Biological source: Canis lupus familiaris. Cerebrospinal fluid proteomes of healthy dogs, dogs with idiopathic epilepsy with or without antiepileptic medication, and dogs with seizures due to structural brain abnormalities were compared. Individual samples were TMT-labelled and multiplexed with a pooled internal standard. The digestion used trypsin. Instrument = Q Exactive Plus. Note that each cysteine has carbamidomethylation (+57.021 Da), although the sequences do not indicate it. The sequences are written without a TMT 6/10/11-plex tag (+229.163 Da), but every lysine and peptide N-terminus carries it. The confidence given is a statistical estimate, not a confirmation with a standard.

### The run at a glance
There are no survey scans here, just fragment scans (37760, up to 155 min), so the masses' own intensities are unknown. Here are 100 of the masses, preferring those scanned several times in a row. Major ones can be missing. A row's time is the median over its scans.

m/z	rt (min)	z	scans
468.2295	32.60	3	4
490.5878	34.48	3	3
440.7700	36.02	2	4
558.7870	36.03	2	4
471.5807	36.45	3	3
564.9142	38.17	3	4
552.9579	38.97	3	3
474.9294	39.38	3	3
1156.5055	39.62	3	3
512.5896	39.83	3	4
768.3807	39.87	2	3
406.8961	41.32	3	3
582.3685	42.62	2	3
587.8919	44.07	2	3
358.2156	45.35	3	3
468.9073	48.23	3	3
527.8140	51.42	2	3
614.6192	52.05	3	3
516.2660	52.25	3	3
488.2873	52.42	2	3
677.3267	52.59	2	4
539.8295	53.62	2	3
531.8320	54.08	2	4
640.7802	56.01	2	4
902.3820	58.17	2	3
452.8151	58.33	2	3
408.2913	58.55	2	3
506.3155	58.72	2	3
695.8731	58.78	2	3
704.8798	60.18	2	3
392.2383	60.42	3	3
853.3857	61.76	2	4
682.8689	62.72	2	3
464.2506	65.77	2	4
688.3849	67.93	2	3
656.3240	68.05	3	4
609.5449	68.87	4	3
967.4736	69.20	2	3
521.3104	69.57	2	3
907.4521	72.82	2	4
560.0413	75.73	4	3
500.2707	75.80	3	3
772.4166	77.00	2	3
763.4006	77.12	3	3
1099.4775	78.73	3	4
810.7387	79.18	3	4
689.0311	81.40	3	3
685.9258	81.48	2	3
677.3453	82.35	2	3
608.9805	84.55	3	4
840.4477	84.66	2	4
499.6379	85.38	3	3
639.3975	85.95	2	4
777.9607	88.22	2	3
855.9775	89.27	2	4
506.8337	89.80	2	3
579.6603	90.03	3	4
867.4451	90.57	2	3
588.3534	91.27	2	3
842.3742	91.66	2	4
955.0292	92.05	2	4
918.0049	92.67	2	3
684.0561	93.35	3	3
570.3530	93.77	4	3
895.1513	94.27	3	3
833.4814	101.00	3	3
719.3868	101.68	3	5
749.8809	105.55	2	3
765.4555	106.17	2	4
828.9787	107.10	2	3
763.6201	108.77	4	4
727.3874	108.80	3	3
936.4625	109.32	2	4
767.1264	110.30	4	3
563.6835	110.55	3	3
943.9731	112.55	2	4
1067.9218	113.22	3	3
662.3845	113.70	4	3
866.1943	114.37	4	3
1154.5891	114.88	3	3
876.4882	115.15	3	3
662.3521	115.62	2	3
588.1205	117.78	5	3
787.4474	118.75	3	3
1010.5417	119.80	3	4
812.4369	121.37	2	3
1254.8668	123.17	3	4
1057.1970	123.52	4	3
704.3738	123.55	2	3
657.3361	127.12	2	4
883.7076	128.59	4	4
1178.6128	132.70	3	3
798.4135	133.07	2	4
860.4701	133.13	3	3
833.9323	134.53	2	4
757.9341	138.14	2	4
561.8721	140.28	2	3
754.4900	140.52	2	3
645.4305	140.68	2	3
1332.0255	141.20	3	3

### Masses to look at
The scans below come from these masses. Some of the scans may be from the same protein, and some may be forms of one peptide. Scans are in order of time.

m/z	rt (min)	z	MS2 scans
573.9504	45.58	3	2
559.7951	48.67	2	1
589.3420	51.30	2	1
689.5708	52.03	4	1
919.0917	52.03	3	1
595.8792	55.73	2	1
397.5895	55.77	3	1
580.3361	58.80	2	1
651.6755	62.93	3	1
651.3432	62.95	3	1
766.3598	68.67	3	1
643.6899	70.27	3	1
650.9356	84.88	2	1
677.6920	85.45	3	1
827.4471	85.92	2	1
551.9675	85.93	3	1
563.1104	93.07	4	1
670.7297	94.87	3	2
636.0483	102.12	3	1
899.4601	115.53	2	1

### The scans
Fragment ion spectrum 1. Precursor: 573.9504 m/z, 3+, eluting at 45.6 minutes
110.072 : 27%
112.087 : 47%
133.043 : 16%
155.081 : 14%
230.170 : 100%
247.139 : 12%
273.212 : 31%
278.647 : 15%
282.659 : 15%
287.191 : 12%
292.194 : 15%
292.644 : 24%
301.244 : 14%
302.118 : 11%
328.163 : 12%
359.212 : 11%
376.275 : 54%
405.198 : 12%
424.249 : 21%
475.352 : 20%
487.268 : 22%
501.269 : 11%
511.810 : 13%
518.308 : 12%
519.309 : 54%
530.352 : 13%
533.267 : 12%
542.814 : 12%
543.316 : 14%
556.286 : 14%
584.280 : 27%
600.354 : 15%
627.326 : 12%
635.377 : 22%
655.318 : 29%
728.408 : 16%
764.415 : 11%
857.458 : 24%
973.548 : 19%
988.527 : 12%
Ion assignments: {"376.275": "y1", "635.377": "y3", "764.415": "y4", "533.267": "y7 2+", "287.191": "b1", "424.249": "b2", "584.280": "b3", "292.644": "b3 2+", "655.318": "b4", "328.163": "b4 2+", "405.198": "b6 2+", "501.269": "y7-CH4SO 2+", "556.286": "a3", "627.326": "a4", "302.118": "internal PGM[+15.9949]", "110.072": "imm. H", "133.043": "imm. C(cam)", "230.170": "cleaved tag"}
Sequences that fit:
1) GHCAPGM[+15.9949]ECVK - 0.98

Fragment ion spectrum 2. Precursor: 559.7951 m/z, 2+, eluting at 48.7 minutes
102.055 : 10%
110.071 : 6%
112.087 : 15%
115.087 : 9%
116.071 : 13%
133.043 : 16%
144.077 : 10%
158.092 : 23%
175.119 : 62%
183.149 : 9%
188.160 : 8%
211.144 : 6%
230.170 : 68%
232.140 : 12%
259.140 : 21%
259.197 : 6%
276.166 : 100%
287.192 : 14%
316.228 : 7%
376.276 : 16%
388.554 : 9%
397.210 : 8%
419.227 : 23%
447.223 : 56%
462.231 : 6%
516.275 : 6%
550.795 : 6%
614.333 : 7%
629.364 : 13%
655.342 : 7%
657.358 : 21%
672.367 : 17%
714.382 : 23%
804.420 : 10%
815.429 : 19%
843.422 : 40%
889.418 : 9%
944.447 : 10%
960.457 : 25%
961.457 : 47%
Ion assignments: {"175.119": "y1", "276.166": "y2", "462.231": "y4", "672.367": "y6", "287.192": "b1", "447.223": "b2", "657.358": "b4", "714.382": "b5", "843.422": "b6", "158.092": "y1-NH3", "259.140": "y2-NH3", "655.342": "y6-NH3", "259.197": "a1", "419.227": "a2", "516.275": "a3", "629.364": "a4", "815.429": "a6", "550.795": "p-H2O 2+", "183.149": "internal PL-CO", "211.144": "internal PL", "397.210": "internal PLGE", "102.055": "imm. E", "112.087": "imm. R-NH3", "133.043": "imm. C(cam)", "230.170": "cleaved tag"}
Sequences that fit:
1) GCPLGETR - 0.99

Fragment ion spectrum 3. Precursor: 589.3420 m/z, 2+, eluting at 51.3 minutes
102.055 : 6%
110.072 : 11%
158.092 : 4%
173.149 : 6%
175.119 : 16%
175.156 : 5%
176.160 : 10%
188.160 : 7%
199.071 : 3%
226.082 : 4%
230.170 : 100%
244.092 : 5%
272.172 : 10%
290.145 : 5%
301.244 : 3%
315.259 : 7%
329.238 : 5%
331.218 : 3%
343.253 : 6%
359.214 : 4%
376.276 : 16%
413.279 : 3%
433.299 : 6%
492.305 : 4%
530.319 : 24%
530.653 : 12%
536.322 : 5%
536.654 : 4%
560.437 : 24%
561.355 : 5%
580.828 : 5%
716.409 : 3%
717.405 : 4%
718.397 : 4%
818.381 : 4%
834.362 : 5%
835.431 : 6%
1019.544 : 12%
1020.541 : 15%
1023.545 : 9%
Ion assignments: {"376.276": "y1", "433.299": "y2", "835.431": "y6", "343.253": "b1", "315.259": "a1", "580.828": "p-NH3 2+", "230.170": "cleaved tag"}
Sequences that fit:
1) LGDQ[+0.9840]TGK - 0.25
2) LSM[+15.9949]RNRR - 0.15
3) other - 0.60

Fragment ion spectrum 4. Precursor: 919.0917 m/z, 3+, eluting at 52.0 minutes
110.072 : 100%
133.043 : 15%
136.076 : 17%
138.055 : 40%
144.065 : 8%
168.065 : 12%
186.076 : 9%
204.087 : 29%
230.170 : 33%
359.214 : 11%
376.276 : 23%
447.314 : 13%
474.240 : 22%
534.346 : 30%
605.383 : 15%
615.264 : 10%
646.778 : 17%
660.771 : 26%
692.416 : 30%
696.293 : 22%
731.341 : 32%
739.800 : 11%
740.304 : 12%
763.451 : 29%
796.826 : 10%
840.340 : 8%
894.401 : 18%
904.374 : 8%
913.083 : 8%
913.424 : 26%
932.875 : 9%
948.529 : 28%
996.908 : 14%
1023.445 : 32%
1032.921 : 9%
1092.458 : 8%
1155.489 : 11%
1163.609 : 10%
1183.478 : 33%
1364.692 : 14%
Ion assignments: {"376.276": "y1", "447.314": "y2", "534.346": "y3", "605.383": "y4", "692.416": "y5", "763.451": "y6", "948.529": "y8", "1163.609": "y10", "1364.692": "y12", "359.214": "b1", "474.240": "b2", "731.341": "b5", "894.401": "b6", "1023.445": "b7", "1183.478": "b8", "660.771": "b9 2+", "696.293": "b10 2+", "739.800": "b11 2+", "796.826": "b12 2+", "840.340": "b13 2+", "904.374": "b14 2+", "932.875": "b15 2+", "996.908": "b16 2+", "1155.489": "a8", "913.083": "p-H2O 3+", "913.424": "p-NH3 3+", "110.072": "imm. H", "133.043": "imm. C(cam)", "136.076": "imm. Y", "230.170": "cleaved tag", "740.304": "b11 2+ isotope"}
Sequences that fit:
1) EDAGEYECHASNSQGQASASAK - 0.99

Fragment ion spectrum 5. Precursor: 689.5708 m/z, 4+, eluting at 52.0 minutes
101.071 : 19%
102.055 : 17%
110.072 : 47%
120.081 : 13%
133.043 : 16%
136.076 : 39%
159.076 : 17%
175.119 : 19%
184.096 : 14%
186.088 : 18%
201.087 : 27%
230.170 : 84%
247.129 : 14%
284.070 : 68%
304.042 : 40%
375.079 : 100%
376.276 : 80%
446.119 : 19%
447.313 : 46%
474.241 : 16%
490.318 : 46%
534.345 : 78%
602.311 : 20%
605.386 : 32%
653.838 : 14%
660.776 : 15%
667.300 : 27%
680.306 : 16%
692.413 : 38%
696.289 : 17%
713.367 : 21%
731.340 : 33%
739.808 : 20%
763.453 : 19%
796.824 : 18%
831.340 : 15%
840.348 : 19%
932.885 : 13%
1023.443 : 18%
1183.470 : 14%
Same neutral mass as scan 4, at another charge and at about the same time. Recurring here: that scan's b13 2+, b15 2+, y1, y2, y3, y4, y5 and y6.
Ion assignments: {"376.276": "y1", "447.313": "y2", "534.345": "y3", "605.386": "y4", "692.413": "y5", "763.453": "y6", "474.241": "b2", "731.340": "b5", "1023.443": "b7", "1183.470": "b8", "660.776": "b9 2+", "696.289": "b10 2+", "739.808": "b11 2+", "796.824": "b12 2+", "840.348": "b13 2+", "932.885": "b15 2+", "831.340": "b13-H2O 2+", "159.076": "internal AS", "186.088": "internal QG", "101.071": "imm. Q", "102.055": "imm. E", "110.072": "imm. H", "133.043": "imm. C(cam)", "136.076": "imm. Y", "230.170": "cleaved tag"}
Sequences that fit:
1) EDAGEYECHASNSQGQASASAK - 0.99

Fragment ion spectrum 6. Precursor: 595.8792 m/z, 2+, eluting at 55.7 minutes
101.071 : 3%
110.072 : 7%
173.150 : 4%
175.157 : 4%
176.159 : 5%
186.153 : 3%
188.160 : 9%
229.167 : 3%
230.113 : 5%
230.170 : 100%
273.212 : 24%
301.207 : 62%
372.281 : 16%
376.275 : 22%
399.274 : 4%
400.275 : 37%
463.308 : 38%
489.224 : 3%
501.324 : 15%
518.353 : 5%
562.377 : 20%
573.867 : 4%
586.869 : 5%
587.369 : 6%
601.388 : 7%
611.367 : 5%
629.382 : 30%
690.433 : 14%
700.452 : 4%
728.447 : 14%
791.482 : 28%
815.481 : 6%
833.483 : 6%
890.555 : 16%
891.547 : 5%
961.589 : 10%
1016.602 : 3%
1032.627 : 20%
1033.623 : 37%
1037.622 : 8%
Ion assignments: {"376.275": "y1", "463.308": "y2", "562.377": "y3", "690.433": "y4", "791.482": "y5", "890.555": "y6", "301.207": "b1", "400.275": "b2", "501.324": "b3", "629.382": "b4", "728.447": "b5", "815.481": "b6", "611.367": "b4-H2O", "273.212": "a1", "372.281": "a2", "601.388": "a4", "700.452": "a5", "586.869": "p-H2O 2+", "587.369": "p-NH3 2+", "230.113": "internal TQ", "101.071": "imm. Q", "230.170": "cleaved tag"}
Sequences that fit:
1) AVTQVSK - 0.99

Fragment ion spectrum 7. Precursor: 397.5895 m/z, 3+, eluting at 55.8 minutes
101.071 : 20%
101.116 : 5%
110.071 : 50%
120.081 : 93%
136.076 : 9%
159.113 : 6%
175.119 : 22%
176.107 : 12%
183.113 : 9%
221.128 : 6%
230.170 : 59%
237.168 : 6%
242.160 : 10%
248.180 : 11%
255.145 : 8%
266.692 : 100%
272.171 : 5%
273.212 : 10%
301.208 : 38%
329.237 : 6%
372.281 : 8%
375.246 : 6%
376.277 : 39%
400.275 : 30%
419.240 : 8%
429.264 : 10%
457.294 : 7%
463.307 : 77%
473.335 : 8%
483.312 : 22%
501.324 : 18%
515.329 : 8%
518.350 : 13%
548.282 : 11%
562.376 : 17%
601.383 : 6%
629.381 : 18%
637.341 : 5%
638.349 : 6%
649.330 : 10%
Same neutral mass as scan 6, at another charge and at about the same time. Recurring here: that scan's b1, b2, b3, b4, y1, y2 and y3.
Ion assignments: {"376.277": "y1", "463.307": "y2", "562.376": "y3", "301.208": "b1", "400.275": "b2", "501.324": "b3", "629.381": "b4", "483.312": "b3-H2O", "273.212": "a1", "372.281": "a2", "601.383": "a4", "101.071": "imm. Q", "230.170": "cleaved tag"}
Sequences that fit:
1) AVTQVSK - 0.99

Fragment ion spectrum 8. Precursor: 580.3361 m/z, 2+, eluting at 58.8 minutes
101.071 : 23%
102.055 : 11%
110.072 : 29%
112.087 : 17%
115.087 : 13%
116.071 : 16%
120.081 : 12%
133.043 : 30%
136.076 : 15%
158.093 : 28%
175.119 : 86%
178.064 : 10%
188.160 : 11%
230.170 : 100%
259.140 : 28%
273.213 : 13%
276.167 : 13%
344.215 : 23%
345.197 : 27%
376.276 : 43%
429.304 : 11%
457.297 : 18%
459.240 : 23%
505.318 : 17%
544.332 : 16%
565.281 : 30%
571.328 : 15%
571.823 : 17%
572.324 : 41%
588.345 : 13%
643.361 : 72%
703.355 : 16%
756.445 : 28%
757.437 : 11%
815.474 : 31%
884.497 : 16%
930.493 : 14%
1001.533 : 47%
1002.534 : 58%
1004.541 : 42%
Ion assignments: {"175.119": "y1", "276.167": "y2", "588.345": "y5", "815.474": "y7", "345.197": "b1", "459.240": "b2", "572.324": "b3", "643.361": "b4", "756.445": "b5", "884.497": "b6", "158.093": "y1-NH3", "259.140": "y2-NH3", "544.332": "a3", "571.328": "p-H2O 2+", "571.823": "p-NH3 2+", "101.071": "imm. Q", "112.087": "imm. R-NH3", "230.170": "cleaved tag"}
Sequences that fit:
1) DNLAIQTR - 0.99

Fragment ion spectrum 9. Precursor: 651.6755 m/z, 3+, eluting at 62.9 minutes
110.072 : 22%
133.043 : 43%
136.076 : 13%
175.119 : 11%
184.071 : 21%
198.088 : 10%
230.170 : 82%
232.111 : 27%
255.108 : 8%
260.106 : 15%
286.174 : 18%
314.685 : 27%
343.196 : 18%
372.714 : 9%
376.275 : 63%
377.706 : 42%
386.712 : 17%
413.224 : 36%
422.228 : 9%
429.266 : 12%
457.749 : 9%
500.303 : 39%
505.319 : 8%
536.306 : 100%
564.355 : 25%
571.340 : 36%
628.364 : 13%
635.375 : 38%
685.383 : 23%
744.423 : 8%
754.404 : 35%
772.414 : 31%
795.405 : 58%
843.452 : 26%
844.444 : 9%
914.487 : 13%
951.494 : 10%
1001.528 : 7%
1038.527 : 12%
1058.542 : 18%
Ion assignments: {"376.275": "y1", "536.306": "y2", "635.375": "y3", "795.405": "y4", "951.494": "y6", "1038.527": "y7", "429.266": "b3", "500.303": "b4", "571.340": "b5", "628.364": "b6", "685.383": "b7", "772.414": "b8", "843.452": "b9", "914.487": "b10", "1001.528": "b11", "1058.542": "b12", "754.404": "b8-H2O", "744.423": "a8", "232.111": "internal VC-CO", "260.106": "internal VC", "133.043": "imm. C(cam)", "230.170": "cleaved tag"}
Sequences that fit:
1) AGAAAGGSAASGVCVCK with an M+1 precursor - 0.99

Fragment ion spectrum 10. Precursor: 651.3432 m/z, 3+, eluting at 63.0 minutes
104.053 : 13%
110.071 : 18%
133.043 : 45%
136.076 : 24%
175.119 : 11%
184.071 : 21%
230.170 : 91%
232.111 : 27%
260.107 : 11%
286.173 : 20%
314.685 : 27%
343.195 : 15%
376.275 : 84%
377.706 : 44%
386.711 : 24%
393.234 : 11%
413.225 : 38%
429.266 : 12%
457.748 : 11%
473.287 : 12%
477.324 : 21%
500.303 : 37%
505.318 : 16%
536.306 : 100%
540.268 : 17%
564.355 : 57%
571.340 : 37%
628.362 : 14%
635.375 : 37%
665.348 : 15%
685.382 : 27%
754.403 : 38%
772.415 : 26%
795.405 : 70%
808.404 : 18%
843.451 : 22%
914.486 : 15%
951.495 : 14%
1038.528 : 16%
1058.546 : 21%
Ion assignments: {"376.275": "y1", "536.306": "y2", "635.375": "y3", "795.405": "y4", "951.495": "y6", "1038.528": "y7", "429.266": "b3", "500.303": "b4", "571.340": "b5", "628.362": "b6", "685.382": "b7", "772.415": "b8", "843.451": "b9", "914.486": "b10", "1058.546": "b12", "754.403": "b8-H2O", "232.111": "internal VC-CO", "260.107": "internal VC", "133.043": "imm. C(cam)", "230.170": "cleaved tag"}
Sequences that fit:
1) AGAAAGGSAASGVCVCK - 0.99

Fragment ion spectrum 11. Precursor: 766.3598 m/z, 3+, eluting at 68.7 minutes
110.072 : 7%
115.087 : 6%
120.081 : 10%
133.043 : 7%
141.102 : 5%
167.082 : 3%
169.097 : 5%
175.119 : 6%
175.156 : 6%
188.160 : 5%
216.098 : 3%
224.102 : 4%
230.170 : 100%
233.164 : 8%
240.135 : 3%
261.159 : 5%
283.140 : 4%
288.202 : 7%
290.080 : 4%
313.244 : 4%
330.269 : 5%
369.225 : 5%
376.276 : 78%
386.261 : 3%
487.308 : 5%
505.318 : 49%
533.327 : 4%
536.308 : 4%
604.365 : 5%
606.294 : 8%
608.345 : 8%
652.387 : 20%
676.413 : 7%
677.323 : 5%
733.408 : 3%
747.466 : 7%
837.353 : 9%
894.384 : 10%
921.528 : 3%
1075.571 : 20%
Ion assignments: {"175.119": "y1", "369.225": "y3", "676.413": "y6", "1075.571": "y10", "606.294": "b4", "677.323": "b5", "837.353": "b6", "894.384": "b7", "133.043": "imm. C(cam)", "230.170": "cleaved tag"}
Sequences that fit:
1) SSSDACGPCAPAACPPLPPR - 0.90

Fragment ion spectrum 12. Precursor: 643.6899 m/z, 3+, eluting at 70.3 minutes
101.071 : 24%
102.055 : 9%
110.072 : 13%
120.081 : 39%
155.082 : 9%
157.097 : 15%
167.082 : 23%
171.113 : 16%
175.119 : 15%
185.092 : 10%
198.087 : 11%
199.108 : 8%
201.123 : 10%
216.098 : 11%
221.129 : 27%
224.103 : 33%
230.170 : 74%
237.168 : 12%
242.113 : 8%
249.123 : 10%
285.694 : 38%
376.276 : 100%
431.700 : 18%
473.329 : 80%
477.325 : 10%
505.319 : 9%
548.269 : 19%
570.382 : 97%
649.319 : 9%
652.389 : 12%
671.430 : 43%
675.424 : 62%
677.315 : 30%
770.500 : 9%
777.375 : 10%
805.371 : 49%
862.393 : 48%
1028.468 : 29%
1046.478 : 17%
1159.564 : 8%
Ion assignments: {"376.276": "y1", "473.329": "y2", "237.168": "y2 2+", "570.382": "y3", "285.694": "y3 2+", "671.430": "y4", "770.500": "y5", "548.269": "b3", "677.315": "b4", "805.371": "b5", "862.393": "b6", "1046.478": "b8", "1159.564": "b9", "1028.468": "b8-H2O", "649.319": "a4", "777.375": "a5", "155.082": "internal GP", "157.097": "internal PS-CO", "167.082": "internal PS-H2O", "171.113": "internal TP-CO", "185.092": "internal PS", "199.108": "internal TP", "201.123": "internal SI", "224.103": "internal GPS-H2O", "242.113": "internal GPS", "101.071": "imm. Q", "102.055": "imm. E", "230.170": "cleaved tag"}
Sequences that fit:
1) GTCEQGPSIVTPPK - 0.99

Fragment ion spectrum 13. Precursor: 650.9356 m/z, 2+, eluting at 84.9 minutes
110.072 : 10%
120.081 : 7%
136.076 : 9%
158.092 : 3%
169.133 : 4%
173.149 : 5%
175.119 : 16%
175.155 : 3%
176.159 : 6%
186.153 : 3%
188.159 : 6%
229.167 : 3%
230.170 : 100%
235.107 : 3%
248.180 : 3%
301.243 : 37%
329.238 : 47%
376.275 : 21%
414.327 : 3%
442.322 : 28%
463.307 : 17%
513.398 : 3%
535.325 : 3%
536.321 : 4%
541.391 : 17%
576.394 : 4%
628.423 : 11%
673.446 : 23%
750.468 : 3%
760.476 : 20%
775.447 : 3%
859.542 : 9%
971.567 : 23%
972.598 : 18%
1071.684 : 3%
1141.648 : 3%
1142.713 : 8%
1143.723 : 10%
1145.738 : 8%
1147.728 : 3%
Ion assignments: {"376.275": "y1", "463.307": "y2", "576.394": "y3", "673.446": "y4", "760.476": "y5", "859.542": "y6", "329.238": "b1", "442.322": "b2", "541.391": "b3", "628.423": "b4", "301.243": "a1", "414.327": "a2", "513.398": "a3", "230.170": "cleaved tag"}
Sequences that fit:
1) VLVSPLSK - 0.99

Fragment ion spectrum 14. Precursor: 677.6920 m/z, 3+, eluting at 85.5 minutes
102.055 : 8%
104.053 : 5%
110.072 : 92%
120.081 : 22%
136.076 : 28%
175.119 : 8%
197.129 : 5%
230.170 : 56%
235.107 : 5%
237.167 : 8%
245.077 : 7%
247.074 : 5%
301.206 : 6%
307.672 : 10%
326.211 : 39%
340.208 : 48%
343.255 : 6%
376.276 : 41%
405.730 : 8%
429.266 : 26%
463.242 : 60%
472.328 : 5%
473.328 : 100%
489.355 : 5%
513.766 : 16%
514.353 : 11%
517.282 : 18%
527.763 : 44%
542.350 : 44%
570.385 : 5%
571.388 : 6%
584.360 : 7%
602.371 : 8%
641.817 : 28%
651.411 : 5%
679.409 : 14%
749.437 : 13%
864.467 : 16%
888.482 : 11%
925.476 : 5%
Ion assignments: {"376.276": "y1", "473.328": "y2", "237.167": "y2 2+", "602.371": "y3", "749.437": "y4", "864.467": "y5", "301.206": "b1", "429.266": "b2", "542.350": "b3", "679.409": "b4", "340.208": "b4 2+", "405.730": "b5 2+", "925.476": "b6", "463.242": "b6 2+", "527.763": "b7 2+", "641.817": "b9 2+", "584.360": "y3-H2O", "514.353": "a3", "651.411": "a4", "245.077": "internal DE", "247.074": "internal MD", "102.055": "imm. E", "104.053": "imm. M", "110.072": "imm. H", "120.081": "imm. F", "230.170": "cleaved tag"}
Sequences that fit:
1) AQLHMDEIDFEPK - 0.99

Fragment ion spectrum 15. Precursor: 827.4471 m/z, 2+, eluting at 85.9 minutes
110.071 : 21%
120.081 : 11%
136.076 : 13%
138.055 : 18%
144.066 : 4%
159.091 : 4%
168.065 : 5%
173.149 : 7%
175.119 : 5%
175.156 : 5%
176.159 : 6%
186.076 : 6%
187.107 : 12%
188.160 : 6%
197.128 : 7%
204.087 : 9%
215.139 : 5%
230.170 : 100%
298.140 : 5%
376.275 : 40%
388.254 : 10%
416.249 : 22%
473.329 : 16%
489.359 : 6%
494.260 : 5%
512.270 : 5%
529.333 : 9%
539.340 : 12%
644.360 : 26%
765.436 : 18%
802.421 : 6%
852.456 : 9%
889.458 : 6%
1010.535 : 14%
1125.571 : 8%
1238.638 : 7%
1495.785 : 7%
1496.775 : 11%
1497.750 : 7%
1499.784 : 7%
Ion assignments: {"376.275": "y1", "539.340": "y2", "765.436": "y4", "852.456": "y5", "1010.535": "y7", "1125.571": "y8", "1238.638": "y9", "416.249": "b1", "529.333": "b2", "644.360": "b3", "802.421": "b5", "889.458": "b6", "388.254": "a1", "136.076": "imm. Y", "159.091": "imm. W", "230.170": "cleaved tag"}
Sequences that fit:
1) WLDGTSPEYK - 0.99

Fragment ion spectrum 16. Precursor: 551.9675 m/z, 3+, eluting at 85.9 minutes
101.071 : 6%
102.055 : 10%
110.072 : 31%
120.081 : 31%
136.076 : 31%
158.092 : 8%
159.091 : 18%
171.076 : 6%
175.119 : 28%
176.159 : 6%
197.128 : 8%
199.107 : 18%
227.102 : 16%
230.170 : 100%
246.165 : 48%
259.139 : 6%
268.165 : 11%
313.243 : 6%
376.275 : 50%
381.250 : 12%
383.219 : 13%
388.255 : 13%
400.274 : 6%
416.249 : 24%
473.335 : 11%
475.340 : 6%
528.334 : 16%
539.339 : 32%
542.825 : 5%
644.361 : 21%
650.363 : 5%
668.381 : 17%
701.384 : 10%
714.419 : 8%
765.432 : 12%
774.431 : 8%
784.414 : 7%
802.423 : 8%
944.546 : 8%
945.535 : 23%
Same neutral mass as scan 15, in a different charge state and at about the same time. The peaks in common include that scan's b1, b3, b5, y1, y2 and y4.
Ion assignments: {"376.275": "y1", "539.339": "y2", "668.381": "y3", "765.432": "y4", "383.219": "y4 2+", "416.249": "b1", "644.361": "b3", "701.384": "b4", "802.423": "b5", "650.363": "y3-H2O", "784.414": "b5-H2O", "388.255": "a1", "774.431": "a5", "102.055": "imm. E", "136.076": "imm. Y", "159.091": "imm. W", "230.170": "cleaved tag"}
Sequences that fit:
1) WLDGTSPEYK - 0.99

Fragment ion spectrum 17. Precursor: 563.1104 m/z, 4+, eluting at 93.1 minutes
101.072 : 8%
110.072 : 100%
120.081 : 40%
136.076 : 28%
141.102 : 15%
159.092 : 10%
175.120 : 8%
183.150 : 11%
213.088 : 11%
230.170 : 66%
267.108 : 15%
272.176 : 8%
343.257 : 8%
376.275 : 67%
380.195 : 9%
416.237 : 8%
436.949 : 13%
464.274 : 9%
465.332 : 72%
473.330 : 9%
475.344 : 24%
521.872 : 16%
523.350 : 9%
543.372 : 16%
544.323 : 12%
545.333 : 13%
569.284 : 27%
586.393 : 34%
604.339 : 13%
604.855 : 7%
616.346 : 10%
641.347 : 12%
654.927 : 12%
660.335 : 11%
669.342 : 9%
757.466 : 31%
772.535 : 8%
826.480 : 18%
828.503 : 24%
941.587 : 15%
Ion assignments: {"376.275": "y1", "465.332": "y4 2+", "521.872": "y5 2+", "586.393": "y6 2+", "654.927": "y7 2+", "436.949": "y7 3+", "343.257": "b1", "543.372": "b3", "757.466": "b5", "828.503": "b6", "941.587": "b7", "604.339": "b9 2+", "267.108": "internal HE", "380.195": "internal LHE", "110.072": "imm. H", "230.170": "cleaved tag"}
Sequences that fit:
1) ITVVDALHEIPVKK - 0.98

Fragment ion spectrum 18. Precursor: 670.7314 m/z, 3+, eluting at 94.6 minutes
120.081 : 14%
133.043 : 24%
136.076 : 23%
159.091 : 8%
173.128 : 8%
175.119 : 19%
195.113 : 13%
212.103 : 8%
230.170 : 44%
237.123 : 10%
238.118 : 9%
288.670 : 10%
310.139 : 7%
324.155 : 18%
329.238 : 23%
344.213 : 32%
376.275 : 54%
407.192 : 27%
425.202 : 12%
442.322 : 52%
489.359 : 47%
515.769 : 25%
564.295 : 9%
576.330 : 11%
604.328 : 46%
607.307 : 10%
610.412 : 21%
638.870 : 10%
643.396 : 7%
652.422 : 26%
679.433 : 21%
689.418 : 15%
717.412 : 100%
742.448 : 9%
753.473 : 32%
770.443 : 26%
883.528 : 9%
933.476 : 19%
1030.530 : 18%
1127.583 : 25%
Ion assignments: {"376.275": "y1", "576.330": "b8 2+", "159.091": "imm. W", "230.170": "cleaved tag"}
Sequences that fit:
1) HEVTGWVLVSPLSK - 0.60
2) VSSGFGLSKLTGSRR - 0.05
3) other - 0.35
Looks chimeric with: VIPACLPPPNYVVADR (3+), giving y1 175.119, b2 442.322, b4 610.412, b5 770.443, b6 883.528, y8 933.476, y9 1030.530, y10 1127.583

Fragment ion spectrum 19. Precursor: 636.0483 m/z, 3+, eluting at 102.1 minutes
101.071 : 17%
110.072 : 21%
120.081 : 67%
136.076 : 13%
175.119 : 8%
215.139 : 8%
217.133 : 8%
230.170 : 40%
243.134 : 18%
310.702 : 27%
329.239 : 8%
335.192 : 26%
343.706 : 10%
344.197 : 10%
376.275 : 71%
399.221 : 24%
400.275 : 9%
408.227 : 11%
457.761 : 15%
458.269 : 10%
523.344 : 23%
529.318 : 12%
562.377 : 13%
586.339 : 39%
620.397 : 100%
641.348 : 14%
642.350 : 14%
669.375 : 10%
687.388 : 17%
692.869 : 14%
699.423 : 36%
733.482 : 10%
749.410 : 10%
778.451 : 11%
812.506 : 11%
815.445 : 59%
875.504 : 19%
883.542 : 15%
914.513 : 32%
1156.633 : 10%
Ion assignments: {"376.275": "y1", "562.377": "y3", "778.451": "y5", "875.504": "y6", "586.339": "b3", "699.423": "b4", "812.506": "b5", "883.542": "b6", "101.071": "imm. Q", "120.081": "imm. F", "230.170": "cleaved tag"}
Sequences that fit:
1) DIQLIAFPSESVK with an M+1 precursor - 0.90

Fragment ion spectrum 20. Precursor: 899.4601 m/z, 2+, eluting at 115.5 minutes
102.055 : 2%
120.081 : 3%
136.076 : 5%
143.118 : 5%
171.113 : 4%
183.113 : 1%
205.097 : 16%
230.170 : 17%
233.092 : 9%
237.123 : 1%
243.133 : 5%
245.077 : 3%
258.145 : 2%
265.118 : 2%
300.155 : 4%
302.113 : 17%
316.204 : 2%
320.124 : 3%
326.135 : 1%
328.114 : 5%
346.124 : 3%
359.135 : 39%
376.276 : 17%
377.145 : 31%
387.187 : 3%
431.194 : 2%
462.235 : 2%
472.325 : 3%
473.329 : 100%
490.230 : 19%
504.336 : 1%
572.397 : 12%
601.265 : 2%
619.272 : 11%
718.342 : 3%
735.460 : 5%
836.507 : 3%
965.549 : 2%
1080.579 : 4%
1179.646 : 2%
Ion assignments: nothing assigned
Sequences that fit: unknown

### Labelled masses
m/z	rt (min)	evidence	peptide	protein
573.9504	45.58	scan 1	GHCAPGM[+15.9949]ECVK	IGFBP7
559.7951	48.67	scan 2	GCPLGETR	IGFBP7
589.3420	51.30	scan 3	LGDQ[+0.9840]TGK (only a guess)	COLEC12, if the peptide is right
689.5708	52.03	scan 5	EDAGEYECHASNSQGQASASAK	IGFBP7
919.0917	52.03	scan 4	EDAGEYECHASNSQGQASASAK	IGFBP7
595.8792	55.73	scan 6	AVTQVSK	IGFBP7
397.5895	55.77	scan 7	AVTQVSK	IGFBP7
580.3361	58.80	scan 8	DNLAIQTR	IGFBP7
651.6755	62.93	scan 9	AGAAAGGSAASGVCVCK with an M+1 precursor	IGFBP7
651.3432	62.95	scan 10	AGAAAGGSAASGVCVCK	IGFBP7
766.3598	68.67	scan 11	SSSDACGPCAPAACPPLPPR	IGFBP7
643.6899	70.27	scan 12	GTCEQGPSIVTPPK	IGFBP7
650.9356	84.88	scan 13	VLVSPLSK	IGFBP7
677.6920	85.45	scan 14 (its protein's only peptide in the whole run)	AQLHMDEIDFEPK	VCAM1 (rests on one peptide)
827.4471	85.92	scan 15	WLDGTSPEYK	COLEC12
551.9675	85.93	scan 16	WLDGTSPEYK	COLEC12
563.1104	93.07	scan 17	ITVVDALHEIPVKK	IGFBP7
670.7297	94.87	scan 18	HEVTGWVLVSPLSK (uncertain)	IGFBP7, if the peptide is right
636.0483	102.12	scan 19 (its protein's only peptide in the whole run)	DIQLIAFPSESVK with an M+1 precursor	VCAM1 (rests on one peptide)
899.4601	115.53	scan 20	unassigned	-

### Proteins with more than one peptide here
- Scans 1, 2, 4, 5, 6, 7, 8, 9, 10, 11, 12, 13 and 17: 10 peptides of Insulin-like growth factor-binding protein 7 (IGFBP7, A0A8I3P1V2). These scans cover residues 27-54, 79-89, 98-114, 147-167, 214-221 and 233-276 of its 304 residues. Scan 18 may belong here too.
- Scans 14 and 19: 2 peptides of Vascular cell adhesion protein 1 (VCAM1, Q28260). These scans cover residues 197-209 and 602-614 of its 739 residues.